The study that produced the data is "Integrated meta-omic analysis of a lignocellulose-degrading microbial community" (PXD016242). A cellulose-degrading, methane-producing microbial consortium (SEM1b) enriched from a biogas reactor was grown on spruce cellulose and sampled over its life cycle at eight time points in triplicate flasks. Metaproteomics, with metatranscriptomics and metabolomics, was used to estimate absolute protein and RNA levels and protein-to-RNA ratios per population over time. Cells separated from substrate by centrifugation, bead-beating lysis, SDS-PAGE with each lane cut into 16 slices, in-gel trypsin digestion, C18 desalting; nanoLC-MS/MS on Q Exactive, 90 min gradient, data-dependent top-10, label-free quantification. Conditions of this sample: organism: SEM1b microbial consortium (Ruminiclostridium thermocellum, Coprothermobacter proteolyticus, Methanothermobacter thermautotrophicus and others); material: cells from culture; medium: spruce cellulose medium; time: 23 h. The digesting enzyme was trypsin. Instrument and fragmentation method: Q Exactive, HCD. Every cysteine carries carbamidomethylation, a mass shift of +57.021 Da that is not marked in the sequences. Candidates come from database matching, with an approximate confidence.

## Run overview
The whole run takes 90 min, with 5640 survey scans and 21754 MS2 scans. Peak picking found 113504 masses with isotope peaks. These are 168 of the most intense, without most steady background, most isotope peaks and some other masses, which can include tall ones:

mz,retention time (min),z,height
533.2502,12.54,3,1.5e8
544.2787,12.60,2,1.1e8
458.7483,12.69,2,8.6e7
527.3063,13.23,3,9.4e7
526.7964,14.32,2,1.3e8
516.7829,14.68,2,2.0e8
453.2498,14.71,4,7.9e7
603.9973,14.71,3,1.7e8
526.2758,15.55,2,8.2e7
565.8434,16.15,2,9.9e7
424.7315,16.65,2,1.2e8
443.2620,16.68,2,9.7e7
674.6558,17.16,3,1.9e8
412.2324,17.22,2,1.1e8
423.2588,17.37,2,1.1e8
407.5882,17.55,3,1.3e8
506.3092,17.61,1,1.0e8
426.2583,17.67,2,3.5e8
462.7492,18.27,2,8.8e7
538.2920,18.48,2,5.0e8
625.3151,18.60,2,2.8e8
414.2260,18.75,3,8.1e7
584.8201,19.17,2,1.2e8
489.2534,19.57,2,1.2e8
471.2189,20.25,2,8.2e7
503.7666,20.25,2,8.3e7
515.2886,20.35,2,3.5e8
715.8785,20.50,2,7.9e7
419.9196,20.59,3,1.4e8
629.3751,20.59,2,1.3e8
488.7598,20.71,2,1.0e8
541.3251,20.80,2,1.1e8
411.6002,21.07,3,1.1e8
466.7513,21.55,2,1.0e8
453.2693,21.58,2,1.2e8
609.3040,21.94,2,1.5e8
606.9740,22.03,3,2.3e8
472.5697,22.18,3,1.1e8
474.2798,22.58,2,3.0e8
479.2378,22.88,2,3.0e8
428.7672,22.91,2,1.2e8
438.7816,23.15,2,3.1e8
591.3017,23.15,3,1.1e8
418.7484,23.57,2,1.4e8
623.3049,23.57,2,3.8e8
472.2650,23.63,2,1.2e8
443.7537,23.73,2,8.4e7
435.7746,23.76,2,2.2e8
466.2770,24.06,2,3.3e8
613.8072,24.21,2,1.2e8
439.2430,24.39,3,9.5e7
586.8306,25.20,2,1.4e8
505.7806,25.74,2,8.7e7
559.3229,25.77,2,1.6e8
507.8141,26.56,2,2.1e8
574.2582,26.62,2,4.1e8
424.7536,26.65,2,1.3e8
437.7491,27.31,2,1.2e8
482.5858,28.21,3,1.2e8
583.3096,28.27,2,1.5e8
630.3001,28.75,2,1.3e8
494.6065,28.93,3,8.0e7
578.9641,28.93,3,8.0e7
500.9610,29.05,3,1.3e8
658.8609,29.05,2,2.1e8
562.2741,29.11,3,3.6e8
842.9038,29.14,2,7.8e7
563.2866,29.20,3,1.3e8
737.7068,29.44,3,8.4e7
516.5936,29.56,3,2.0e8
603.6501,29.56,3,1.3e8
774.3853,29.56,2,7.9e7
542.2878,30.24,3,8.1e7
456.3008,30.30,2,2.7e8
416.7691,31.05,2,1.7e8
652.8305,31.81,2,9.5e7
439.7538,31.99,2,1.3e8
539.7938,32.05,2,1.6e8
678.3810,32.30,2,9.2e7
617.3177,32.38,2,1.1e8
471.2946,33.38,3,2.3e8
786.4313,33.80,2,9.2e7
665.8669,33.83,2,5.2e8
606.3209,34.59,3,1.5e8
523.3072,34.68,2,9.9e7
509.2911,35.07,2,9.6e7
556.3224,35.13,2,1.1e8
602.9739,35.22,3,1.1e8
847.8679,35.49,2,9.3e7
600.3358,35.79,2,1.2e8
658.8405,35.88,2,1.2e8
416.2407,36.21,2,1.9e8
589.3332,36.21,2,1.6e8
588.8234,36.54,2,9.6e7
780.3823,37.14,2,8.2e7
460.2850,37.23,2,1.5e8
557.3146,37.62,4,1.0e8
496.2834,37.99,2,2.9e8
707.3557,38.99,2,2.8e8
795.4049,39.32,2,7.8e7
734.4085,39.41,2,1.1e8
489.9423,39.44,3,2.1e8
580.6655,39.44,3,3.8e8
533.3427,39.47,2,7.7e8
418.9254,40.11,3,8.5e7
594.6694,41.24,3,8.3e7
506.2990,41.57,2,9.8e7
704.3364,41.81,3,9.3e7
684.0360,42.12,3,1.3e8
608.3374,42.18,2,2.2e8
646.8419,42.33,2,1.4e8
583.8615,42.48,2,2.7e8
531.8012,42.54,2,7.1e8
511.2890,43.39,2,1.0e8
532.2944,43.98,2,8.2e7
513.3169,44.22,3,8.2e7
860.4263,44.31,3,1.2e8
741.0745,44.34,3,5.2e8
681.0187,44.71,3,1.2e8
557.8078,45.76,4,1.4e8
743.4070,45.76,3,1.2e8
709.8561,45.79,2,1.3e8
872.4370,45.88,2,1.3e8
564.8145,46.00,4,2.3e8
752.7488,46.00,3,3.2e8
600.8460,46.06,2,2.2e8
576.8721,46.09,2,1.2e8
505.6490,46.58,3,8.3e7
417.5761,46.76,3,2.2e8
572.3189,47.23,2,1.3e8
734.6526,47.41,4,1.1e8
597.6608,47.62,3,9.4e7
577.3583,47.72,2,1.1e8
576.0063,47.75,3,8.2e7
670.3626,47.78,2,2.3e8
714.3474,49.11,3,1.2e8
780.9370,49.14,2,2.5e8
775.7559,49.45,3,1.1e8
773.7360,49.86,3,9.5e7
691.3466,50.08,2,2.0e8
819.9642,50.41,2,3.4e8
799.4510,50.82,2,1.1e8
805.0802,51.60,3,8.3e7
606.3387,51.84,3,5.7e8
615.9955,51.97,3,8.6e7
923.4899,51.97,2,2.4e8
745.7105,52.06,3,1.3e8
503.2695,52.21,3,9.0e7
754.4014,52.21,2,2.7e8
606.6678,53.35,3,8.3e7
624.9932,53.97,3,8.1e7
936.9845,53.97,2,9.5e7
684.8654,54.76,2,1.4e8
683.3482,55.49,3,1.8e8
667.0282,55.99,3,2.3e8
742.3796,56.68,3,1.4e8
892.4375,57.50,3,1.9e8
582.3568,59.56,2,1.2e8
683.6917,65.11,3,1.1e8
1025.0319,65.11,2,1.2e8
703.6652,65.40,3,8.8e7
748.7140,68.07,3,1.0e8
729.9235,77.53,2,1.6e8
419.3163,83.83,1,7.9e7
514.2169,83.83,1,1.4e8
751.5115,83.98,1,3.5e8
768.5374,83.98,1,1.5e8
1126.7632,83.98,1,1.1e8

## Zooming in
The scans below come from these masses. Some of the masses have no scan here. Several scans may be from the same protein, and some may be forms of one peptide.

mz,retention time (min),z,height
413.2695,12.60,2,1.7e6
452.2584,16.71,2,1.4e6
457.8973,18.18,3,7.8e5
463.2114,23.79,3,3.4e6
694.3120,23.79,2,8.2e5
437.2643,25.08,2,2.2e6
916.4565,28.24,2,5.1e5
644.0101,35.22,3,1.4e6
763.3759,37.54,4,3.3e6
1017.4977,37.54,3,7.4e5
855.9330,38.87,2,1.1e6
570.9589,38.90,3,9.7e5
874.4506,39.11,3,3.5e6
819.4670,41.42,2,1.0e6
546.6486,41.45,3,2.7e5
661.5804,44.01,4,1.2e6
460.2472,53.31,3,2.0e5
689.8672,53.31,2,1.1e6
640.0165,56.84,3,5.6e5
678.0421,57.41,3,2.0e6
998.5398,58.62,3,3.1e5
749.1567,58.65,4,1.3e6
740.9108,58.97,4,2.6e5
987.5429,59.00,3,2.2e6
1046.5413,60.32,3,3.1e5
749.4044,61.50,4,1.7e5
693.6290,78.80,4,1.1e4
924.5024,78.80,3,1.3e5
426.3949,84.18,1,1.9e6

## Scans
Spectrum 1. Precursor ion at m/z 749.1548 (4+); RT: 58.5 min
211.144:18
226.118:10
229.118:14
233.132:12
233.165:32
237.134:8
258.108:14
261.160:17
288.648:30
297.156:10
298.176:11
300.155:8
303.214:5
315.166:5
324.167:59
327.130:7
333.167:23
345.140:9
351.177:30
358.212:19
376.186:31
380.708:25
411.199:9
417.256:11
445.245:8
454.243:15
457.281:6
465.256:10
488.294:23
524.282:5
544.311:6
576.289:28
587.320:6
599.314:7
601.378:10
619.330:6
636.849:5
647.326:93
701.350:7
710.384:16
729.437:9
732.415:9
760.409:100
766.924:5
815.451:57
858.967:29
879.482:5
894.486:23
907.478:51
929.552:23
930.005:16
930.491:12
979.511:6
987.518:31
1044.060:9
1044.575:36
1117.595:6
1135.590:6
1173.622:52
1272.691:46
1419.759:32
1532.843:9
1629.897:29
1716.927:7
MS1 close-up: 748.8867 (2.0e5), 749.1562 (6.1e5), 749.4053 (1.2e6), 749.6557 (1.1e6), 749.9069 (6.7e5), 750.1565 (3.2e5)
Annotation:
303.214 y2
417.256 y3
488.294 y4
601.378 y5
729.437 y6
929.552 y8
1044.575 y9
1173.622 y10
587.320 y10 2+
1272.691 y11
636.849 y11 2+
1419.759 y12
710.384 y12 2+
1532.843 y13
766.924 y13 2+
1629.897 y14
815.451 y14 2+
1716.927 y15
858.967 y15 2+
894.486 y16 2+
930.005 y17 2+
987.518 y18 2+
1044.060 y19 2+
1117.595 y20 2+
237.134 b2
351.177 b3
576.289 b5
288.648 b5 2+
647.326 b6
324.167 b6 2+
760.409 b7
380.708 b7 2+
907.478 b8
454.243 b8 2+
1135.590 b10
333.167 b3-H2O
619.330 a6
732.415 a7
879.482 a8
211.144 internal PL
226.118 internal PQ
229.118 internal ID
233.165 internal IF-CO
258.108 internal DAA
261.160 internal IF
297.156 internal PQA
298.176 internal SPL
300.155 internal IDA
345.140 internal DAAS
358.212 internal PLF
376.186 internal FID
411.199 internal NPQA
445.245 internal SPLF
457.281 internal PLFV
701.350 internal PLFVED
Likeliest peptide: HVNPQAIFIDAASPLFVEDISQIANKR
Confidence in the match: 0.99
Protein: CobW/HypB/UreG nucleotide-binding domain-containing protein (COPRO5265_1089, B5Y9F3, Coprothermobacter proteolyticus)

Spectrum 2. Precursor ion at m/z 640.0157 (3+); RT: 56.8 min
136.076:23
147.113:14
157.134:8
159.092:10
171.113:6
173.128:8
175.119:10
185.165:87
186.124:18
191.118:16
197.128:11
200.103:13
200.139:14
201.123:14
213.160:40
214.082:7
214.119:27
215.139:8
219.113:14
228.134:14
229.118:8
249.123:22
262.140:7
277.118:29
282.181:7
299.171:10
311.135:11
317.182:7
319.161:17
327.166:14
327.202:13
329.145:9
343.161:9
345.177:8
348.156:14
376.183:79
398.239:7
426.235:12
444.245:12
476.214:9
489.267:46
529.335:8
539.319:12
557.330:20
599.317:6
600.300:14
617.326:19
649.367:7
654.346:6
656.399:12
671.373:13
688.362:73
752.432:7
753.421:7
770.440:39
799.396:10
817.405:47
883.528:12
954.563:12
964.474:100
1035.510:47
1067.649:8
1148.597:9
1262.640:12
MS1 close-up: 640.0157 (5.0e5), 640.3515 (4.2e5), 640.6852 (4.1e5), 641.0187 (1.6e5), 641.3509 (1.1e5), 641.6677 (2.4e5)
Annotation:
147.113 y1
262.140 y2
319.161 y3
376.183 y4
489.267 y5
617.326 y6
688.362 y7
817.405 y8
964.474 y9
1035.510 y10
1148.597 y11
1262.640 y12
213.160 b2
444.245 b5
557.330 b6
656.399 b7
770.440 b8
883.528 b9
954.563 b10
599.317 y6-H2O
600.300 y6-NH3
799.396 y8-H2O
426.235 b5-H2O
539.319 b6-H2O
752.432 b8-H2O
753.421 b8-NH3
185.165 a2
529.335 a6
171.113 internal LG
173.128 internal SL-CO
186.124 internal VN-CO
191.118 internal AF-CO
200.103 internal AQ
200.139 internal NL-CO
201.123 internal SL
214.119 internal VN
219.113 internal AF
228.134 internal NL
249.123 internal FE-CO
277.118 internal FE
299.171 internal NLA
311.135 internal EAQ-H2O
327.202 internal LVN
329.145 internal EAQ
343.161 internal IGGD
345.177 internal LGSS
348.156 internal AFE
398.239 internal VNLA
476.214 internal FEAQ
Likeliest peptide: VLGSSLVNLAFEAQIGGDK
Confidence in the match: 0.99
Protein: Methylenetetrahydrofolate--tRNA-(uracil-5-)-methyltransferase TrmFO (trmFO, B5Y8G1, Coprothermobacter proteolyticus)

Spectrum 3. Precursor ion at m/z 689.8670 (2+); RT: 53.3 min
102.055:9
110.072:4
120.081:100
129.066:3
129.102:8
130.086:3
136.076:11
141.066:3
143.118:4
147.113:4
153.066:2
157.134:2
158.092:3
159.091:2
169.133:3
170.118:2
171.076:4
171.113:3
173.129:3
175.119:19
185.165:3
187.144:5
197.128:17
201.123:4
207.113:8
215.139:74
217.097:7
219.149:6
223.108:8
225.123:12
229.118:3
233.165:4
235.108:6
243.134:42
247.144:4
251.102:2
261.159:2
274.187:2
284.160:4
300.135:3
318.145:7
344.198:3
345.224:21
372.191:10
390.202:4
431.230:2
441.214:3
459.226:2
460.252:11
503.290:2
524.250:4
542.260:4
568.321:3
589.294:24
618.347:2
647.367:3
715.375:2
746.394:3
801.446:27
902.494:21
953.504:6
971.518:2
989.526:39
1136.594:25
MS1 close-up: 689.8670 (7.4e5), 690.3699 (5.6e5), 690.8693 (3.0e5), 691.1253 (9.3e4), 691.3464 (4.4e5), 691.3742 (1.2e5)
Annotation:
175.119 y1
274.187 y2
345.224 y3
460.252 y4
589.294 y5
801.446 y7
902.494 y8
989.526 y9
1136.594 y10
243.134 b2
390.202 b3
158.092 y1-NH3
971.518 y9-H2O
225.123 b2-H2O
372.191 b3-H2O
459.226 b4-H2O
102.055 a1
215.139 a2
143.118 internal AV-CO
171.113 internal AV
201.123 internal VE-CO
207.113 internal FS-CO
217.097 internal FS-H2O
229.118 internal VE
233.165 internal LF-CO
235.108 internal FS
261.159 internal LF
120.081 immonium F
Likeliest peptide: ELFSTLVEDAVR
Confidence in the match: 0.99
Protein: Methylenetetrahydrofolate--tRNA-(uracil-5-)-methyltransferase TrmFO (trmFO, B5Y8G1, Coprothermobacter proteolyticus)

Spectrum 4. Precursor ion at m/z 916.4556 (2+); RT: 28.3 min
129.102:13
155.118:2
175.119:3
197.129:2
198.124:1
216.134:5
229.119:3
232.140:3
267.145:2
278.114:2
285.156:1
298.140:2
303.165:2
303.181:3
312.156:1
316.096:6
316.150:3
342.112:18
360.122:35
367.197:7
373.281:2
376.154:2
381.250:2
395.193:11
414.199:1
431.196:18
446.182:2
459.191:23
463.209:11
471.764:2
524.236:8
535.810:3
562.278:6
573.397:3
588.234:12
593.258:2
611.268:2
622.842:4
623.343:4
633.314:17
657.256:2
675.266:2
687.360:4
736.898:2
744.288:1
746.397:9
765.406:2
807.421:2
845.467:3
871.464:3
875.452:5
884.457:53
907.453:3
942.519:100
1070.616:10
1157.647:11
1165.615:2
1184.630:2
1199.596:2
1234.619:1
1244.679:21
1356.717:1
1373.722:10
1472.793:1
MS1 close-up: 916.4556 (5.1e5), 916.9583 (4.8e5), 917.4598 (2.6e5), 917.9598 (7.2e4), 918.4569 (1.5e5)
Annotation:
175.119 y1
232.140 y2
303.181 y3
463.209 y4
562.278 y5
633.314 y6
746.397 y7
845.467 y8
942.519 y9
471.764 y9 2+
1070.616 y10
535.810 y10 2+
1157.647 y11
1244.679 y12
622.842 y12 2+
1373.722 y13
687.360 y13 2+
1472.793 y14
736.898 y14 2+
360.122 b3
459.191 b4
588.234 b5
675.266 b6
1199.596 b11
446.182 y4-NH3
342.112 b3-H2O
395.193 b4-CH4SO
524.236 b5-CH4SO
611.268 b6-CH4SO
657.256 b6-H2O
744.288 b7-H2O
431.196 a4
884.457 prec-CH4SO 2+
907.453 prec-H2O 2+
197.129 internal PV
198.124 internal SK-H2O
216.134 internal SK
229.119 internal VE
285.156 internal SSK-H2O
298.140 internal VES-H2O
303.165 internal SSK
316.150 internal VES
376.154 internal M(+15.99)VE
381.250 internal PVIA
623.343 y12 2+ M+1
Likeliest peptide: (-17.03)-QTM(+15.99)VESSKPVIAVCAGR
Confidence in the match: 0.99
Protein: CobW/HypB/UreG nucleotide-binding domain-containing protein (COPRO5265_1089, B5Y9F3, Coprothermobacter proteolyticus)

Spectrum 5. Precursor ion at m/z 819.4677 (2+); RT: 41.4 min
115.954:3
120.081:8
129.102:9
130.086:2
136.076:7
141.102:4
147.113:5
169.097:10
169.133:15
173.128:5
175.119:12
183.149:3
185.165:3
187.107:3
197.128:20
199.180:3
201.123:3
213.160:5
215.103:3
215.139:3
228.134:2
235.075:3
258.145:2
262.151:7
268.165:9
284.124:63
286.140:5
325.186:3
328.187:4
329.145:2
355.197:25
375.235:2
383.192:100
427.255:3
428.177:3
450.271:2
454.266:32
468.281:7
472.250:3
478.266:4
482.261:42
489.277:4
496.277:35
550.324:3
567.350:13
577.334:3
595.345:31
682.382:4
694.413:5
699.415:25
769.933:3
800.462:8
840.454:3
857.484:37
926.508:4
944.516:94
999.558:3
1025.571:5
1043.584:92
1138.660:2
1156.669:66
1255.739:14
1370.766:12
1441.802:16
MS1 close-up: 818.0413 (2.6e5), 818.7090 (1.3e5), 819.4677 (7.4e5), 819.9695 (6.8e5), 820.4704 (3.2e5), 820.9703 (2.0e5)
Annotation:
175.119 y1
262.151 y2
375.235 y3
489.277 y4
699.415 y6
800.462 y7
857.484 y8
944.516 y9
1043.584 y10
1156.669 y11
1255.739 y12
1370.766 y13
1441.802 y14
769.933 y15 2+
197.128 b2
268.165 b3
383.192 b4
482.261 b5
595.345 b6
694.413 b7
472.250 y4-NH3
682.382 y6-NH3
840.454 y8-NH3
926.508 y9-H2O
1025.571 y10-H2O
1138.660 y11-H2O
577.334 b6-H2O
169.133 a2
355.197 a4
454.266 a5
567.350 a6
141.102 internal PA-CO
169.097 internal PA
173.128 internal IS-CO
185.165 internal VI-CO
187.107 internal VS
201.123 internal IS
213.160 internal VI
215.103 internal DV
228.134 internal IN
284.124 internal PAD
286.140 internal ADV
325.186 internal PIN
328.187 internal DVI
427.255 internal DVIV
496.277 internal PADVI
Likeliest peptide: VPADVIVSGTPINISR
Confidence in the match: 0.99
Protein: CobW/HypB/UreG nucleotide-binding domain-containing protein (COPRO5265_1089, B5Y9F3, Coprothermobacter proteolyticus)

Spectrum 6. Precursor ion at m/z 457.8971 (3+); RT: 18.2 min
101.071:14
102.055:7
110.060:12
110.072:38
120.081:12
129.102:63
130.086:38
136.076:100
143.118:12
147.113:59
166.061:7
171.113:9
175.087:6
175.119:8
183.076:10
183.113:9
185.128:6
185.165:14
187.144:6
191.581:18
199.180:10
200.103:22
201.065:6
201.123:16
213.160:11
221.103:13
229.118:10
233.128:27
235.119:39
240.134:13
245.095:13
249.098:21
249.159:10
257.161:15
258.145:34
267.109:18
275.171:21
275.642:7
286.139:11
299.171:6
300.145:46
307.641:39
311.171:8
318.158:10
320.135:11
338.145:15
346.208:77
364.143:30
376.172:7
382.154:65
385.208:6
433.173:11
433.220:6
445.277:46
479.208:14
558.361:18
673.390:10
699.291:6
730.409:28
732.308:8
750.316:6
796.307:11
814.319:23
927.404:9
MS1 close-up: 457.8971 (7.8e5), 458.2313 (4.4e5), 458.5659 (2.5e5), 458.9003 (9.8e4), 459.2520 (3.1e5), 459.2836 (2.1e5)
Annotation:
147.113 y1
275.171 y2
346.208 y3
445.277 y4
558.361 y5
673.390 y6
730.409 y7
235.119 b2
382.154 b3
191.581 b3 2+
479.208 b4
699.291 b6
814.319 b7
927.404 b8
129.102 y1-H2O
130.086 y1-NH3
257.161 y2-H2O
258.145 y2-NH3
318.158 b3-CH4SO
364.143 b3-H2O
750.316 b7-CH4SO
796.307 b7-H2O
143.118 internal VA-CO
171.113 internal VA
185.165 internal LV-CO
200.103 internal AQ
201.123 internal DL-CO
213.160 internal LV
229.118 internal DL
245.095 internal PM(+15.99)
286.139 internal GDL
299.171 internal VAQ
385.208 internal GDLV
433.173 internal PYGD
101.071 immonium Q
110.072 immonium H
136.076 immonium Y
Likeliest peptide: HPM(+15.99)PYGDLVAQK
Confidence in the match: 0.99
Protein: CobW/HypB/UreG nucleotide-binding domain-containing protein (COPRO5265_1089, B5Y9F3, Coprothermobacter proteolyticus)

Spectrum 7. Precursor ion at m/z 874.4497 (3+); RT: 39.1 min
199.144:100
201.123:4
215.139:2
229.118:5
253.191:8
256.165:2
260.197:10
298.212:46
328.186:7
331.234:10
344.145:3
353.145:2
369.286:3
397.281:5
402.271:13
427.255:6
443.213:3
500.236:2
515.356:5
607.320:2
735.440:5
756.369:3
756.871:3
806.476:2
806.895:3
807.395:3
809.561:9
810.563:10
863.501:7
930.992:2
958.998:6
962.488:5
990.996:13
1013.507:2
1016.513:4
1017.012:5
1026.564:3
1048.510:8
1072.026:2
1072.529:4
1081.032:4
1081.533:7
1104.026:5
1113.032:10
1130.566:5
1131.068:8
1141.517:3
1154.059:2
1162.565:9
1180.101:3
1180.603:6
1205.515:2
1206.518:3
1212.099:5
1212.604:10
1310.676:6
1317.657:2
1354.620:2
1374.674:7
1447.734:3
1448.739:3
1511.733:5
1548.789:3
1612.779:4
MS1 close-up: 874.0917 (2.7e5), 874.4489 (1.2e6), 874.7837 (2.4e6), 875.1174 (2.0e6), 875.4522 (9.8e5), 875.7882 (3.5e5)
Annotation:
260.197 y2
331.234 y3
402.271 y4
515.356 y5
735.440 y7
806.476 y8
863.501 y9
1026.564 y10
1317.657 y13
1374.674 y14
1511.733 y15
756.369 y15 2+
1612.779 y16
806.895 y16 2+
962.488 y19 2+
990.996 y20 2+
1048.510 y21 2+
1113.032 y22 2+
1162.565 y23 2+
1212.099 y24 2+
199.144 b2
298.212 b3
397.281 b4
1310.676 y14-CH4SO
1447.734 y15-CH4SO
1548.789 y16-CH4SO
958.998 y20-CH4SO 2+
1016.513 y21-CH4SO 2+
1081.032 y22-CH4SO 2+
1104.026 y22-H2O 2+
1130.566 y23-CH4SO 2+
1154.059 y23-NH3 2+
1180.101 y24-CH4SO 2+
369.286 a4
201.123 internal VE-CO
215.139 internal TL
229.118 internal VE
256.165 internal IAA
328.186 internal VVE
344.145 internal VED
427.255 internal VVVE
443.213 internal VVED
607.320 internal PTLTHG
756.871 y15 2+ M+1
807.395 y16 2+ M+1
1017.012 y21-CH4SO 2+ M+1
1081.533 y22-CH4SO 2+ M+1
1131.068 y23-CH4SO 2+ M+1
1180.603 y24-CH4SO 2+ M+1
1212.604 y24 2+ M+1
1448.739 y15-CH4SO M+1
Likeliest peptide: VVVVEDGPTLTHGGM(+15.99)SYGAGYIAAIK
Confidence in the match: 0.99
Protein: CobW/HypB/UreG nucleotide-binding domain-containing protein (COPRO5265_1089, B5Y9F3, Coprothermobacter proteolyticus)

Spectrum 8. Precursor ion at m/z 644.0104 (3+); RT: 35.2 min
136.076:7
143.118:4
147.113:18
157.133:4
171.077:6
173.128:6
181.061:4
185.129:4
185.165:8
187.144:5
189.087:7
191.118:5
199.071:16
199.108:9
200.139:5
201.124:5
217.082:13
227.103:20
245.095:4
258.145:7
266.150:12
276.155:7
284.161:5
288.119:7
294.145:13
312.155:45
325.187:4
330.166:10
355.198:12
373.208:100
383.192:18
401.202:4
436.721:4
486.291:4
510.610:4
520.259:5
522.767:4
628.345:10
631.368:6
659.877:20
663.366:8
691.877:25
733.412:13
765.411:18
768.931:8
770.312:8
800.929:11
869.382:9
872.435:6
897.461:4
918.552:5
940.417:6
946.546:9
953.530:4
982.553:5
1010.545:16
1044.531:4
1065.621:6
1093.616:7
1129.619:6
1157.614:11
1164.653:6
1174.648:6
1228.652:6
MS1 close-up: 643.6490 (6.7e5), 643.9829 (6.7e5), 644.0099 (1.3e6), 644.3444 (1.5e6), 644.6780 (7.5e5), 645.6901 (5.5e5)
Annotation:
147.113 y1
276.155 y2
373.208 y3
486.291 y4
663.366 y12 2+
691.877 y13 2+
765.411 y14 2+
800.929 y15 2+
217.082 b2
330.166 b3
401.202 b4
258.145 y2-H2O
355.198 y3-H2O
631.368 y12-CH4SO 2+
659.877 y13-CH4SO 2+
733.412 y14-CH4SO 2+
768.931 y15-CH4SO 2+
199.071 b2-H2O
312.155 b3-H2O
383.192 b4-H2O
189.087 a2
157.133 internal LA-CO
173.128 internal SL-CO
185.129 internal LA
199.108 internal PT
201.124 internal SL
227.103 internal PE
245.095 internal PM(+15.99)
Likeliest peptide: ESLAFGPM(+15.99)RPTGLAIPEK
Confidence in the match: 0.99
Protein: Methylenetetrahydrofolate--tRNA-(uracil-5-)-methyltransferase TrmFO (trmFO, B5Y8G1, Coprothermobacter proteolyticus)

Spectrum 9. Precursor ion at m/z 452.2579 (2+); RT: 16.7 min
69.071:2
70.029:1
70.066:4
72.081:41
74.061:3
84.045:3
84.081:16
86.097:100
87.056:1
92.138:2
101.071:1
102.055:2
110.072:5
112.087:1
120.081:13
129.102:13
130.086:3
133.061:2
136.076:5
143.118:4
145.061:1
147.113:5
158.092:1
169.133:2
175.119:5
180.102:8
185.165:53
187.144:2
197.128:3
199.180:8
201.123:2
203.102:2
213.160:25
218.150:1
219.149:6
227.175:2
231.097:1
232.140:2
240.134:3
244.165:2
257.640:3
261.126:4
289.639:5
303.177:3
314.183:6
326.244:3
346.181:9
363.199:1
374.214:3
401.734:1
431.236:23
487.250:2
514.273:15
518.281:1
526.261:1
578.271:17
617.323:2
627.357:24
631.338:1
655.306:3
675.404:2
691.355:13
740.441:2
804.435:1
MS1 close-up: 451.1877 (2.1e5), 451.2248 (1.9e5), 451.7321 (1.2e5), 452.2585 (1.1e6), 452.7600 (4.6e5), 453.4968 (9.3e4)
Annotation:
175.119 y1
232.140 y2
303.177 y3
374.214 y4
431.236 y5
578.271 y6
289.639 y6 2+
691.355 y7
346.181 y7 2+
804.435 y8
213.160 b2
326.244 b3
158.092 y1-NH3
514.273 y6-CH4SO
257.640 y6-CH4SO 2+
627.357 y7-CH4SO
314.183 y7-CH4SO 2+
740.441 y8-CH4SO
185.165 a2
199.180 internal II-CO
227.175 internal II
261.126 internal IM(+15.99)
72.081 immonium V
86.097 immonium L/I
112.087 immonium R-NH3
Likeliest peptide: VIIM(+15.99)GAAGR
Confidence in the match: 0.99
Protein: CobW/HypB/UreG nucleotide-binding domain-containing protein (COPRO5265_1089, B5Y9F3, Coprothermobacter proteolyticus)

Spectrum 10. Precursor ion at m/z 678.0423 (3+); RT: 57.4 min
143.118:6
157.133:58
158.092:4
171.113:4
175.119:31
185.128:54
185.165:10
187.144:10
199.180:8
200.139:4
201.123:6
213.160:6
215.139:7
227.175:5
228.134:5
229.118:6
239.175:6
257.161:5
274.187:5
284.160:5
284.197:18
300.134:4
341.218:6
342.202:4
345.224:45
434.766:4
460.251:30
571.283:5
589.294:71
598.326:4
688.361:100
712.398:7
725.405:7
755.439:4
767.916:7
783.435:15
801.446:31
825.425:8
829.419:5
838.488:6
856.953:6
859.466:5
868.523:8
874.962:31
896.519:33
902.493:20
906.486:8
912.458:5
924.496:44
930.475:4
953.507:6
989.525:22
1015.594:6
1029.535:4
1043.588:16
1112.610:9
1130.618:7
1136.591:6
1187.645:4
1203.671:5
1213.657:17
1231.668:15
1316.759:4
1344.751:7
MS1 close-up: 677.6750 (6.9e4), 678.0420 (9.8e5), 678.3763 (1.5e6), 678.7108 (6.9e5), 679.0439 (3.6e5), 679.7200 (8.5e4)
Relative to scan 3, this peptide measures about 653.39 Da heavier. The peaks in common include scan 3's y2, y3, y4, y5, y7, y8, y9 and y10. Shifted by that mass: scan 3's b2 to 896.519 (b8 here), b3 to 1043.588 (b9 here).
Annotation:
175.119 y1
274.187 y2
345.224 y3
460.251 y4
589.294 y5
688.361 y6
801.446 y7
902.493 y8
989.525 y9
1136.591 y10
767.916 y13 2+
825.425 y14 2+
874.962 y15 2+
924.496 y16 2+
185.128 b2
284.197 b3
783.435 b7
896.519 b8
1043.588 b9
1130.618 b10
1231.668 b11
1344.751 b12
158.092 y1-NH3
257.161 y2-NH3
571.283 y5-H2O
1112.610 b10-H2O
1213.657 b11-H2O
157.133 a2
755.439 a7
868.523 a8
1015.594 a9
1203.671 a11
1316.759 a12
143.118 internal AV-CO
171.113 internal AV
185.165 internal LV-CO
187.144 internal TL-CO
201.123 internal VE-CO
213.160 internal LV
215.139 internal TL
229.118 internal VE
342.202 internal LVE
Likeliest peptide: ALVVDRELFSTLVEDAVR
Confidence in the match: 0.99
Protein: Methylenetetrahydrofolate--tRNA-(uracil-5-)-methyltransferase TrmFO (trmFO, B5Y8G1, Coprothermobacter proteolyticus)

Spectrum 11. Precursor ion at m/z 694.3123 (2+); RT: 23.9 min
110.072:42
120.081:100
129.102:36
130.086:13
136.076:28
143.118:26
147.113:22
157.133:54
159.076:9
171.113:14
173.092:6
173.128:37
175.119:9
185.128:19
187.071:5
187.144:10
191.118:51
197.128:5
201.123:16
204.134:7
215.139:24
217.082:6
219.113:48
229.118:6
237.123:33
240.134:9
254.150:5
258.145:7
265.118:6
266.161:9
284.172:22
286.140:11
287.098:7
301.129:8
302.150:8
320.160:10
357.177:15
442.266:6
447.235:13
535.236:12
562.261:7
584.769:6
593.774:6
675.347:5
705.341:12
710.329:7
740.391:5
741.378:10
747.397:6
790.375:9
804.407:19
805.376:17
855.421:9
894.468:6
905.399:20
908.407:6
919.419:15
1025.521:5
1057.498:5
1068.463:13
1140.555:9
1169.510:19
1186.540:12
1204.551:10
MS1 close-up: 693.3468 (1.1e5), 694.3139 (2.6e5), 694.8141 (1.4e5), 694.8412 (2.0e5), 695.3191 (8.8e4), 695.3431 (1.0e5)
Annotation:
147.113 y1
284.172 y2
447.235 y3
562.261 y4
675.347 y5
790.375 y6
905.399 y7
1068.463 y8
1169.510 y9
219.113 b2
320.160 b3
129.102 y1-H2O
130.086 y1-NH3
266.161 y2-H2O
302.150 b3-H2O
191.118 a2
173.092 internal AT
201.123 internal DL-CO
229.118 internal DL
237.123 internal TY-CO
265.118 internal TY
301.129 internal YH
110.072 immonium H
120.081 immonium F
136.076 immonium Y
Likeliest peptide: FATYDDLDYHK
Confidence in the match: 0.99
Protein: CobW/HypB/UreG nucleotide-binding domain-containing protein (COPRO5265_1089, B5Y9F3, Coprothermobacter proteolyticus)

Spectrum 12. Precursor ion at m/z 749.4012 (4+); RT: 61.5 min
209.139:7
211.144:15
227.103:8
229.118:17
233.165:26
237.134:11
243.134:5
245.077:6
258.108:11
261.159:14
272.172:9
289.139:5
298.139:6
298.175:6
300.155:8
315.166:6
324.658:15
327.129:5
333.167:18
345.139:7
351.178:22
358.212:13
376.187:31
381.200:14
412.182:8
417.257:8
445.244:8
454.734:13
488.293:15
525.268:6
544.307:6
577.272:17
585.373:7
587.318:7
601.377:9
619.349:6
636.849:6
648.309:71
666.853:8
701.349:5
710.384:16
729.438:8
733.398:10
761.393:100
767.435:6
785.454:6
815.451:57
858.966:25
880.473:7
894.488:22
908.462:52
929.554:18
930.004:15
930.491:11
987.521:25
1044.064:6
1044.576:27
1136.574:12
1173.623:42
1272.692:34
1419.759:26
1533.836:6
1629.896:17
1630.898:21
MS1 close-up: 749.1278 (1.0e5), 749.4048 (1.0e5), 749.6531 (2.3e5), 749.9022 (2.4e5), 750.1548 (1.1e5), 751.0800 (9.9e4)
Against scan 1, this peptide measures about 0.99 Da heavier. Shared peaks include scan 1's y12 2+, y14, y14 2+, y15 2+, y16 2+, y17 2+, y18 2+ and y19 2+. Shifted by that mass, divided by the ion's charge: scan 1's b5 to 577.272, b5 2+ to 289.139, b6 to 648.309, b6 2+ to 324.658, b7 to 761.393.
Annotation:
417.257 y3
488.293 y4
601.377 y5
729.438 y6
929.554 y8
1044.576 y9
1173.623 y10
587.318 y10 2+
1272.692 y11
636.849 y11 2+
1419.759 y12
710.384 y12 2+
1629.896 y14
815.451 y14 2+
858.966 y15 2+
894.488 y16 2+
930.004 y17 2+
987.521 y18 2+
1044.064 y19 2+
237.134 b2
351.178 b3
577.272 b5
289.139 b5 2+
648.309 b6
324.658 b6 2+
761.393 b7
381.200 b7 2+
908.462 b8
454.734 b8 2+
1136.574 b10
333.167 b3-H2O
209.139 a2
733.398 a7
880.473 a8
211.144 internal PL
227.103 internal PQ(+0.98)
229.118 internal ID
233.165 internal IF-CO
245.077 internal ED
258.108 internal DAA
261.159 internal IF
298.139 internal PQ(+0.98)A
298.175 internal SPL
300.155 internal IDA
345.139 internal DAAS
358.212 internal PLF
376.187 internal FID
412.182 internal NPQ(+0.98)A
445.244 internal SPLF
701.349 internal PLFVED
1630.898 y14 M+1
Likeliest peptide: HVNPQ(+0.98)AIFIDAASPLFVEDISQIANKR
Confidence in the match: 0.95
Protein: CobW/HypB/UreG nucleotide-binding domain-containing protein (COPRO5265_1089, B5Y9F3, Coprothermobacter proteolyticus)

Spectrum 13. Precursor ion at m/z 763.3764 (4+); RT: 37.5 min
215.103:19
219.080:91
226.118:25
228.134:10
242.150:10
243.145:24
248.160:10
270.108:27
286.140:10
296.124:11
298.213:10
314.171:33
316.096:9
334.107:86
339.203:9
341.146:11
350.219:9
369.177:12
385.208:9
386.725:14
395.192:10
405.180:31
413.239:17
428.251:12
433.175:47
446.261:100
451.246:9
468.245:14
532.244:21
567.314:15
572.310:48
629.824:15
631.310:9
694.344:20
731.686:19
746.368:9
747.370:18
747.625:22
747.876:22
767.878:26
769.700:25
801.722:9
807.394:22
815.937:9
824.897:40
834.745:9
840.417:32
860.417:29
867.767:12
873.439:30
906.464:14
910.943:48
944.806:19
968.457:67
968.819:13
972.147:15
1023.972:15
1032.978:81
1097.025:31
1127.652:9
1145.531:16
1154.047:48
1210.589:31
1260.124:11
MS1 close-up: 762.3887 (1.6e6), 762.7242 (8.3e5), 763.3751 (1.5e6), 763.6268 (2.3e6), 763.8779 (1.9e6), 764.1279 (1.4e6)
Annotation:
386.725 y6 2+
451.246 y7 2+
572.310 y9 2+
629.824 y10 2+
694.344 y11 2+
767.878 y12 2+
824.897 y13 2+
860.417 y14 2+
910.943 y15 2+
968.457 y16 2+
1032.978 y17 2+
1097.025 y18 2+
731.686 y18 3+
1154.047 y19 2+
769.700 y19 3+
1210.589 y20 2+
807.394 y20 3+
1260.124 y21 2+
840.417 y21 3+
873.439 y22 3+
906.464 y23 3+
944.806 y24 3+
219.080 b2
334.107 b3
433.175 b4
532.244 b5
631.310 b6
1023.972 y17-H2O 2+
1145.531 y19-NH3 2+
270.108 b3-CH4SO
316.096 b3-H2O
369.177 b4-CH4SO
468.245 b5-CH4SO
567.314 b6-CH4SO
405.180 a4
747.370 prec-CH4SO 4+
215.103 internal DV
228.134 internal IN
243.145 internal NK
286.140 internal ADV
298.213 internal VVV
314.171 internal DVV
385.208 internal ADVV
413.239 internal DVVV
747.625 prec-CH4SO 4+ M+1
747.876 prec-CH4SO 4+ M+2
Likeliest peptide: M(+15.99)ADVVVINKEDTANFEDIEEVRENVR
Confidence in the match: 0.99
Protein: CobW/HypB/UreG nucleotide-binding domain-containing protein (COPRO5265_1089, B5Y9F3, Coprothermobacter proteolyticus)

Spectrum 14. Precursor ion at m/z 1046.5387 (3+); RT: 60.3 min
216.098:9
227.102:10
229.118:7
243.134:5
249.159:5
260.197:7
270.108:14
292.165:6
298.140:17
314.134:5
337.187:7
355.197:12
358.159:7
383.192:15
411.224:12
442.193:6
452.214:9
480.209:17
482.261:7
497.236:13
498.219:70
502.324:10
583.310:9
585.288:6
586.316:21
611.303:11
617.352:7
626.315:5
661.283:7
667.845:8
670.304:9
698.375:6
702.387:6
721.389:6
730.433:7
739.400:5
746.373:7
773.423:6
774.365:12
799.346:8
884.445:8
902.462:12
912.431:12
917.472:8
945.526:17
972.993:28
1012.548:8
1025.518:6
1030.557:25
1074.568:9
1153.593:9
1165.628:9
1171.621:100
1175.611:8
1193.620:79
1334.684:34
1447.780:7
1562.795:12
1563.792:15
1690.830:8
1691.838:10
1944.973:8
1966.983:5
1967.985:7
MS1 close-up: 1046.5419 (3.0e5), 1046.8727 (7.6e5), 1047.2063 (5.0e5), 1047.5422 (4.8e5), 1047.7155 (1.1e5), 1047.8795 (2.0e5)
Annotation:
260.197 y2
502.324 y4
617.352 y5
730.433 y6
945.526 y8
1074.568 y9
1171.621 y10
586.316 y10 2+
1334.684 y11
667.845 y11 2+
1447.780 y12
1562.795 y13
1944.973 y17
972.993 y17 2+
292.165 b2
702.387 b6
773.423 b7
917.472 b9
1030.557 b10
1193.620 b11
1690.830 b16
902.462 b17 2+
1966.983 b18
1012.548 b10-H2O
1175.611 b11-H2O
1165.628 a11
216.098 internal SQ
227.102 internal PE
229.118 internal ID
243.134 internal EL
270.108 internal PN(+0.98)G
298.140 internal PAE
314.134 internal PES
358.159 internal LDE
383.192 internal PN(+0.98)GI
411.224 internal PAEL
442.193 internal PESQ
482.261 internal PAELA
498.219 internal PN(+0.98)GID
611.303 internal PN(+0.98)GIDI
670.304 internal PESQLD
1563.792 y13 M+1
1691.838 b16 M+1
1967.985 b18 M+1
Likeliest peptide: KYPAELAGSLYPN(+0.98)GIDIYPESQLDELIK
Confidence in the match: 0.95
Protein: CobW/HypB/UreG nucleotide-binding domain-containing protein (COPRO5265_1089, B5Y9F3, Coprothermobacter proteolyticus)

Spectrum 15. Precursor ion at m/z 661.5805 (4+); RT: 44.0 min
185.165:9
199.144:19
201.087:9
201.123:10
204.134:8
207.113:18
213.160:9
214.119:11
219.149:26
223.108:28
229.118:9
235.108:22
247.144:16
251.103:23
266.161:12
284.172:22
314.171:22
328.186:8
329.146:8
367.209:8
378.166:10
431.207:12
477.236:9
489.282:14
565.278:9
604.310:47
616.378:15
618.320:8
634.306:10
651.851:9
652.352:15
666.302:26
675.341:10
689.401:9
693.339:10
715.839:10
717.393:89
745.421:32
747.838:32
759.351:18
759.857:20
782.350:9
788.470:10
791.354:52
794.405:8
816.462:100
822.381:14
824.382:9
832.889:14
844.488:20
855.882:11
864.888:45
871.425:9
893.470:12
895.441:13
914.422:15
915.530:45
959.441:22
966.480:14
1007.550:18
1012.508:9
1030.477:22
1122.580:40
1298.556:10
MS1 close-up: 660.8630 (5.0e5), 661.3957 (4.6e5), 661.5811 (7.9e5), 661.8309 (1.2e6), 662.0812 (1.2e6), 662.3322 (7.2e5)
Annotation:
284.172 y2
431.207 y3
693.339 y5
822.381 y6
959.441 y7
1030.477 y8
565.278 y9 2+
666.302 y11 2+
747.838 y12 2+
791.354 y13 2+
864.888 y14 2+
914.422 y15 2+
489.282 b4
604.310 b5
717.393 b6
816.462 b7
915.530 b8
266.161 y2-H2O
367.209 y3-CH4SO
895.441 y7-CH4SO
966.480 y8-CH4SO
634.306 y11-CH4SO 2+
715.839 y12-CH4SO 2+
759.351 y13-CH4SO 2+
782.350 y13-H2O 2+
832.889 y14-CH4SO 2+
855.882 y14-H2O 2+
689.401 a6
788.470 a7
185.165 internal LV-CO
199.144 internal VV
201.123 internal DL-CO
207.113 internal FS-CO
213.160 internal LV
214.119 internal NV
219.149 internal VF-CO
223.108 internal SY-CO
229.118 internal DL
235.108 internal FS
247.144 internal VF
251.103 internal SY
328.186 internal VDL
329.146 internal NVD
759.857 y13-CH4SO 2+ M+1
Likeliest peptide: KFNVDLVVFSYSDVAHEYVM(+15.99)HK
Confidence in the match: 0.99
Protein: CobW/HypB/UreG nucleotide-binding domain-containing protein (COPRO5265_1089, B5Y9F3, Coprothermobacter proteolyticus)

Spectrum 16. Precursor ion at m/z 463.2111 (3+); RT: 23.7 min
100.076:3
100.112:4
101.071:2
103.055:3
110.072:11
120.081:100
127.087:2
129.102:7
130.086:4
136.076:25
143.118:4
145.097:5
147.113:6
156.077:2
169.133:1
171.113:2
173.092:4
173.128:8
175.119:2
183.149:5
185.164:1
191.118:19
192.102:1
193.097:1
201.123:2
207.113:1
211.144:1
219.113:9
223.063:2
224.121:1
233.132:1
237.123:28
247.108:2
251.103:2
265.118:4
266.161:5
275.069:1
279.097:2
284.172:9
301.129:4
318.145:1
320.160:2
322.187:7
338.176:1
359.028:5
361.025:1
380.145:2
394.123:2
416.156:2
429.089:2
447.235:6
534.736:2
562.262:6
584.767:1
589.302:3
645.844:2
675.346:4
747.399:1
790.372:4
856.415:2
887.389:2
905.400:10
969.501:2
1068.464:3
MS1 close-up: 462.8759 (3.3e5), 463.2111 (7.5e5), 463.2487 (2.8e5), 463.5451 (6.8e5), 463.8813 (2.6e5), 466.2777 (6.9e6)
Same neutral mass as scan 11, at another charge and at about the same time. Recurring here: scan 11's y1, y2, y3, y4, y5, y6, y7 and y8.
Annotation:
147.113 y1
284.172 y2
447.235 y3
224.121 y3 2+
562.262 y4
675.346 y5
338.176 y5 2+
790.372 y6
905.400 y7
1068.464 y8
534.736 y8 2+
219.113 b2
320.160 b3
129.102 y1-H2O
130.086 y1-NH3
266.161 y2-H2O
887.389 y7-H2O
191.118 a2
145.097 internal AT-CO
173.092 internal AT
237.123 internal TY-CO
247.108 internal TY-H2O
251.103 internal YD-CO
265.118 internal TY
279.097 internal YD
301.129 internal YH
380.145 internal TYD
394.123 internal YDD
416.156 internal DYH
110.072 immonium H
120.081 immonium F
136.076 immonium Y
Likeliest peptide: FATYDDLDYHK
Confidence in the match: 0.99
Protein: CobW/HypB/UreG nucleotide-binding domain-containing protein (COPRO5265_1089, B5Y9F3, Coprothermobacter proteolyticus)

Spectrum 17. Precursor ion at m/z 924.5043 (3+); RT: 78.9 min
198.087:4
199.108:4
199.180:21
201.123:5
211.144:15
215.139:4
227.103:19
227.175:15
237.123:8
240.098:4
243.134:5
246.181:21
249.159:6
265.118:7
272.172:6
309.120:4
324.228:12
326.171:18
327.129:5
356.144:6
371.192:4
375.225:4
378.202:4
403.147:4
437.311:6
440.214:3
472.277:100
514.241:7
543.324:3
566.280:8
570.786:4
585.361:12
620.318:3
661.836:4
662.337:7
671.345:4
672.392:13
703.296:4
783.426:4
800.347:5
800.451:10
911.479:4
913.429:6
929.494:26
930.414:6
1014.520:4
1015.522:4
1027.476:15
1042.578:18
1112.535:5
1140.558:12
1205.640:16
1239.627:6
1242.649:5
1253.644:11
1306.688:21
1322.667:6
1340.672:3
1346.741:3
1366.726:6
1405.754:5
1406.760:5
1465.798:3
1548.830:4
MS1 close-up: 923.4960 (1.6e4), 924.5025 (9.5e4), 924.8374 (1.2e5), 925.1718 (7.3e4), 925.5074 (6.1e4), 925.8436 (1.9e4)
Annotation:
246.181 y2
375.225 y3
472.277 y4
585.361 y5
672.392 y6
800.451 y7
929.494 y8
1042.578 y9
1205.640 y10
1306.688 y11
1405.754 y12
227.175 b2
324.228 b3
437.311 b4
1253.644 b12
1366.726 b13
1465.798 b14
783.426 y7-NH3
911.479 y8-H2O
1548.830 b15-H2O
199.180 a2
199.108 internal PE-CO
201.123 internal VT
211.144 internal IP
215.139 internal IE-CO
227.103 internal PE
237.123 internal TY-CO
243.134 internal IE
265.118 internal TY
326.171 internal PEV
356.144 internal PEE
371.192 internal IEQ
378.202 internal TYI
566.280 internal PLPEE
703.296 internal PEESM(+15.99)L
1406.760 y12 M+1
Likeliest peptide: LIPLPEESM(+15.99)LGGLVTYIEQSLPEVK
Confidence in the match: 0.99
Protein: Methylenetetrahydrofolate--tRNA-(uracil-5-)-methyltransferase TrmFO (trmFO, B5Y8G1, Coprothermobacter proteolyticus)

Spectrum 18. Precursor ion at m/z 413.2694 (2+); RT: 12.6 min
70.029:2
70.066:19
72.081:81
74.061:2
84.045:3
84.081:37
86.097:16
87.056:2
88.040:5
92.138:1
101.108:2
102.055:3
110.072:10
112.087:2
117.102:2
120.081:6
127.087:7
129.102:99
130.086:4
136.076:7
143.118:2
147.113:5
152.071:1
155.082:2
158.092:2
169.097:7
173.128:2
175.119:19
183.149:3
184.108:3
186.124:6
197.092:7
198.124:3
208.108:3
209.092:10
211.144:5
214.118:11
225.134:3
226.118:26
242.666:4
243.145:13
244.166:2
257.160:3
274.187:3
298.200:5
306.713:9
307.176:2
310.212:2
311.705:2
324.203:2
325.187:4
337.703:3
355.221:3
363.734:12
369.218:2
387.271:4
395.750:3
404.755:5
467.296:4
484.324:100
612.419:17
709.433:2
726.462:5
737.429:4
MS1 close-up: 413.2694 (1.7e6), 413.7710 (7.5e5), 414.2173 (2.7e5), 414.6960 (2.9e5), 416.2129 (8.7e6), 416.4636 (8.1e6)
Annotation:
175.119 y1
274.187 y2
387.271 y3
484.324 y4
242.666 y4 2+
612.419 y5
306.713 y5 2+
726.462 y6
363.734 y6 2+
214.118 b2
158.092 y1-NH3
257.160 y2-NH3
467.296 y4-NH3
298.200 y5-NH3 2+
709.433 y6-NH3
355.221 y6-NH3 2+
197.092 b2-NH3
324.203 b3-H2O
325.187 b3-NH3
186.124 a2
404.755 prec-NH3 2+
183.149 internal PI-CO
211.144 internal PI
243.145 internal NK
310.212 internal PIV
70.066 immonium P
72.081 immonium V
84.081 immonium K-NH3
86.097 immonium L/I
87.056 immonium N
101.108 immonium K
112.087 immonium R-NH3
Likeliest peptide: VNKPIVR
Confidence in the match: 0.99
Protein: CobW/HypB/UreG nucleotide-binding domain-containing protein (COPRO5265_1089, B5Y9F3, Coprothermobacter proteolyticus)

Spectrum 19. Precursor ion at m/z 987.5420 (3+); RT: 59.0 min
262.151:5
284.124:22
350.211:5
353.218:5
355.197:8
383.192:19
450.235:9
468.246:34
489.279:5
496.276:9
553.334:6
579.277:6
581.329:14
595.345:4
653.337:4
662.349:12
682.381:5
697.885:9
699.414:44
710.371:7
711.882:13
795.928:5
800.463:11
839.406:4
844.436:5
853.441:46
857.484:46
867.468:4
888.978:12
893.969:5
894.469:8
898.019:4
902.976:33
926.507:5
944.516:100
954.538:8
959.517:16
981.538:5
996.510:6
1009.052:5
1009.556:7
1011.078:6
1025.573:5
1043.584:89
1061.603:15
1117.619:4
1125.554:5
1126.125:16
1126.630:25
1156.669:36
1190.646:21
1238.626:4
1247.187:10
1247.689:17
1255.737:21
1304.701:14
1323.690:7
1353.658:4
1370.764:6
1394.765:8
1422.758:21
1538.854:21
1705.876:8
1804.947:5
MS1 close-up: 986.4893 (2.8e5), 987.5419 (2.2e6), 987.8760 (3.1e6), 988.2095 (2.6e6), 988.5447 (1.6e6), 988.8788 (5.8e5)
Compared with scan 5, this peptide measures about 1322.68 Da heavier. Recurring here: that scan's y6, y7, y8, y9, y10, y11, y12 and y13. Moved by the same mass: scan 5's b4 to 1705.876 (b15 here), b5 to 1804.947 (b16 here).
Annotation:
262.151 y2
489.279 y4
699.414 y6
350.211 y6 2+
800.463 y7
857.484 y8
944.516 y9
1043.584 y10
1156.669 y11
1255.737 y12
1370.764 y13
1538.854 y15
954.538 y18 2+
1011.078 y19 2+
1061.603 y20 2+
1126.125 y21 2+
1190.646 y22 2+
1247.187 y23 2+
1304.701 y24 2+
353.218 b3
468.246 b4
581.329 b5
710.371 b6
1323.690 b11
662.349 b11 2+
1422.758 b12
711.882 b12 2+
795.928 b14 2+
1705.876 b15
853.441 b15 2+
1804.947 b16
902.976 b16 2+
959.517 b17 2+
1009.052 b18 2+
926.507 y9-H2O
1025.573 y10-H2O
1117.619 y21-NH3 2+
450.235 b4-H2O
653.337 b11-H2O 2+
844.436 b15-H2O 2+
893.969 b16-H2O 2+
894.469 b16-NH3 2+
553.334 a5
682.381 a6
1394.765 a12
981.538 prec-H2O 3+
284.124 internal PAD
383.192 internal VPAD
496.276 internal PADVI
595.345 internal PADVIV
1009.556 b18 2+ M+1
1126.630 y21 2+ M+1
1247.689 y23 2+ M+1
Likeliest peptide: (-17.03)-QIKDLEETLNRVPADVIVSGTPINISR
Confidence in the match: 0.99
Protein: CobW/HypB/UreG nucleotide-binding domain-containing protein (COPRO5265_1089, B5Y9F3, Coprothermobacter proteolyticus)

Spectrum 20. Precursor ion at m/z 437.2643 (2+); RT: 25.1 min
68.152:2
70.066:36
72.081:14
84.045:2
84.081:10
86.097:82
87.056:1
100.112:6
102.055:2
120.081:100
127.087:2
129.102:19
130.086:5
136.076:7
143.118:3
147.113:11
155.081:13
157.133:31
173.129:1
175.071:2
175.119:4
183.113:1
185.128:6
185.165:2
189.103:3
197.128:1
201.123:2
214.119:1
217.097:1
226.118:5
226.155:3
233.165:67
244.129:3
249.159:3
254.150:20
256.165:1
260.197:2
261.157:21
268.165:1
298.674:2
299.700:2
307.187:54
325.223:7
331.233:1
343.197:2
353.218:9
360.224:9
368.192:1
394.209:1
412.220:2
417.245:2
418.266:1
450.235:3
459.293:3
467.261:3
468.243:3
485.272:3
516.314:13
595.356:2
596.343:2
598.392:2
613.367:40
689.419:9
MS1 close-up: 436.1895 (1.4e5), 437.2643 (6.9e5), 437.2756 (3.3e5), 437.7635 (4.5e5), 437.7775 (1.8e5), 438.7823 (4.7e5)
Annotation:
147.113 y1
360.224 y3
459.293 y4
516.314 y5
307.187 y6 2+
261.157 b2
613.367 b6
129.102 y1-H2O
130.086 y1-NH3
244.129 y2-NH3
343.197 y3-NH3
596.343 y6-NH3
298.674 y6-NH3 2+
595.356 b6-H2O
233.165 a2
127.087 internal PG-CO
155.081 internal PG
214.119 internal VN
254.150 internal PGV
256.165 internal GVV
268.165 internal LPG
353.218 internal PGVV
467.261 internal PGVVN
70.066 immonium P
72.081 immonium V
84.081 immonium K-NH3
86.097 immonium L/I
87.056 immonium N
120.081 immonium F
Likeliest peptide: FLPGVVNK
Confidence in the match: 0.99
Protein: Methylenetetrahydrofolate--tRNA-(uracil-5-)-methyltransferase TrmFO (trmFO, B5Y8G1, Coprothermobacter proteolyticus)

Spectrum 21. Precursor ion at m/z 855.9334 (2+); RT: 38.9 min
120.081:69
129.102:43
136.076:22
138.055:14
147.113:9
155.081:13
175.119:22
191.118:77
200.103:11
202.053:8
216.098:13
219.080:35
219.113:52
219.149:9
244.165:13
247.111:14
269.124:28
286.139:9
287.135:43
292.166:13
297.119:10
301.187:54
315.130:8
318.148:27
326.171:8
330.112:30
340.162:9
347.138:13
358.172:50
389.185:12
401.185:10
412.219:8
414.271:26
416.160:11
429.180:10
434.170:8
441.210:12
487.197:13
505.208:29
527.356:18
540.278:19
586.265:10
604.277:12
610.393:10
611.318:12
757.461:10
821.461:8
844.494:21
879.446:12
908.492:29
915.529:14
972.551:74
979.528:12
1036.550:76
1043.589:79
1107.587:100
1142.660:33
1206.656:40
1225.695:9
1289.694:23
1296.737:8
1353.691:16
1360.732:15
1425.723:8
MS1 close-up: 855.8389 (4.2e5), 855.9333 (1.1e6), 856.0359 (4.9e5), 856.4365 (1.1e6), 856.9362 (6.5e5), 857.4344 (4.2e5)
Annotation:
147.113 y1
244.165 y2
301.187 y3
414.271 y4
527.356 y5
821.461 y7
908.492 y8
979.528 y9
1036.550 y10
1107.587 y11
1206.656 y12
1353.691 y13
287.135 b3
358.172 b4
505.208 b5
604.277 b6
129.102 y1-H2O
610.393 y6-CH4SO
757.461 y7-CH4SO
844.494 y8-CH4SO
915.529 y9-CH4SO
972.551 y10-CH4SO
1043.589 y11-CH4SO
1142.660 y12-CH4SO
1289.694 y13-CH4SO
1360.732 y14-CH4SO
269.124 b3-H2O
340.162 b4-H2O
441.210 b5-CH4SO
487.197 b5-H2O
540.278 b6-CH4SO
586.265 b6-H2O
611.318 b7-CH4SO
155.081 internal GP
200.103 internal QA
216.098 internal SQ
219.080 internal AM(+15.99)
247.111 internal M(+15.99)V
318.148 internal AM(+15.99)V
347.138 internal QAM(+15.99)
389.185 internal AM(+15.99)VA
434.170 internal SQAM(+15.99)
120.081 immonium F
Likeliest peptide: ASQAM(+15.99)VAGASFM(+15.99)LLGPK
Confidence in the match: 0.99
Protein: CobW/HypB/UreG nucleotide-binding domain-containing protein (COPRO5265_1089, B5Y9F3, Coprothermobacter proteolyticus)

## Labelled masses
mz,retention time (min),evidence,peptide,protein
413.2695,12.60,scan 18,VNKPIVR,CobW/HypB/UreG nucleotide-binding domain-containing protein (B5Y9F3)
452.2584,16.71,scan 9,VIIM(+15.99)GAAGR,CobW/HypB/UreG nucleotide-binding domain-containing protein (B5Y9F3)
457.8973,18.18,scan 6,HPM(+15.99)PYGDLVAQK,CobW/HypB/UreG nucleotide-binding domain-containing protein (B5Y9F3)
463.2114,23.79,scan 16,FATYDDLDYHK,CobW/HypB/UreG nucleotide-binding domain-containing protein (B5Y9F3)
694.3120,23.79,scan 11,FATYDDLDYHK,CobW/HypB/UreG nucleotide-binding domain-containing protein (B5Y9F3)
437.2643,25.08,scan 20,FLPGVVNK,trmFO
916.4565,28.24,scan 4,(-17.03)-QTM(+15.99)VESSKPVIAVCAGR,CobW/HypB/UreG nucleotide-binding domain-containing protein (B5Y9F3)
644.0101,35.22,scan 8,ESLAFGPM(+15.99)RPTGLAIPEK,trmFO
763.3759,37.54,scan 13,M(+15.99)ADVVVINKEDTANFEDIEEVRENVR,CobW/HypB/UreG nucleotide-binding domain-containing protein (B5Y9F3)
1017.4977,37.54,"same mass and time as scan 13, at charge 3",M(+15.99)ADVVVINKEDTANFEDIEEVRENVR,CobW/HypB/UreG nucleotide-binding domain-containing protein (B5Y9F3)
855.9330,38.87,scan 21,ASQAM(+15.99)VAGASFM(+15.99)LLGPK,CobW/HypB/UreG nucleotide-binding domain-containing protein (B5Y9F3)
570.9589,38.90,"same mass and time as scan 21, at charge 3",ASQAM(+15.99)VAGASFM(+15.99)LLGPK,CobW/HypB/UreG nucleotide-binding domain-containing protein (B5Y9F3)
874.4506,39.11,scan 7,VVVVEDGPTLTHGGM(+15.99)SYGAGYIAAIK,CobW/HypB/UreG nucleotide-binding domain-containing protein (B5Y9F3)
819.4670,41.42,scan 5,VPADVIVSGTPINISR,CobW/HypB/UreG nucleotide-binding domain-containing protein (B5Y9F3)
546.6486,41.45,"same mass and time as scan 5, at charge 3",VPADVIVSGTPINISR,CobW/HypB/UreG nucleotide-binding domain-containing protein (B5Y9F3)
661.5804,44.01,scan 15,KFNVDLVVFSYSDVAHEYVM(+15.99)HK,CobW/HypB/UreG nucleotide-binding domain-containing protein (B5Y9F3)
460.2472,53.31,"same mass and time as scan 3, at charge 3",ELFSTLVEDAVR,trmFO
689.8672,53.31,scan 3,ELFSTLVEDAVR,trmFO
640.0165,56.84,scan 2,VLGSSLVNLAFEAQIGGDK,trmFO
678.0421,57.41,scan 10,ALVVDRELFSTLVEDAVR,trmFO
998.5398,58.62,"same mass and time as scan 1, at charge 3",HVNPQAIFIDAASPLFVEDISQIANKR,CobW/HypB/UreG nucleotide-binding domain-containing protein (B5Y9F3)
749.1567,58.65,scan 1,HVNPQAIFIDAASPLFVEDISQIANKR,CobW/HypB/UreG nucleotide-binding domain-containing protein (B5Y9F3)
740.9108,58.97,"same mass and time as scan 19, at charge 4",(-17.03)-QIKDLEETLNRVPADVIVSGTPINISR,CobW/HypB/UreG nucleotide-binding domain-containing protein (B5Y9F3)
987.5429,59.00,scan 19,(-17.03)-QIKDLEETLNRVPADVIVSGTPINISR,CobW/HypB/UreG nucleotide-binding domain-containing protein (B5Y9F3)
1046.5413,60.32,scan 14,KYPAELAGSLYPN(+0.98)GIDIYPESQLDELIK,CobW/HypB/UreG nucleotide-binding domain-containing protein (B5Y9F3)
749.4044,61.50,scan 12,HVNPQ(+0.98)AIFIDAASPLFVEDISQIANKR,CobW/HypB/UreG nucleotide-binding domain-containing protein (B5Y9F3)
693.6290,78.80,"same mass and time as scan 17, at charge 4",LIPLPEESM(+15.99)LGGLVTYIEQSLPEVK,trmFO
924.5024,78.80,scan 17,LIPLPEESM(+15.99)LGGLVTYIEQSLPEVK,trmFO
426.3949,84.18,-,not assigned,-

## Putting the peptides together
- Scans 1, 4, 5, 6, 7, 9, 11, 12, 13, 14, 15, 16, 18, 19 and 21: 13 peptides of CobW/HypB/UreG nucleotide-binding domain-containing protein (COPRO5265_1089, B5Y9F3, Coprothermobacter proteolyticus). These scans cover residues 5-13, 45-128, 156-167, 171-181, 261-339, 379-405 and 409-415 of its 438 residues.
- Scans 2, 3, 8, 10, 17 and 20: 6 peptides of Methylenetetrahydrofolate--tRNA-(uracil-5-)-methyltransferase TrmFO (trmFO, B5Y8G1, Coprothermobacter proteolyticus). These scans cover residues 72-108, 236-253, 313-320 and 365-389 of its 432 residues.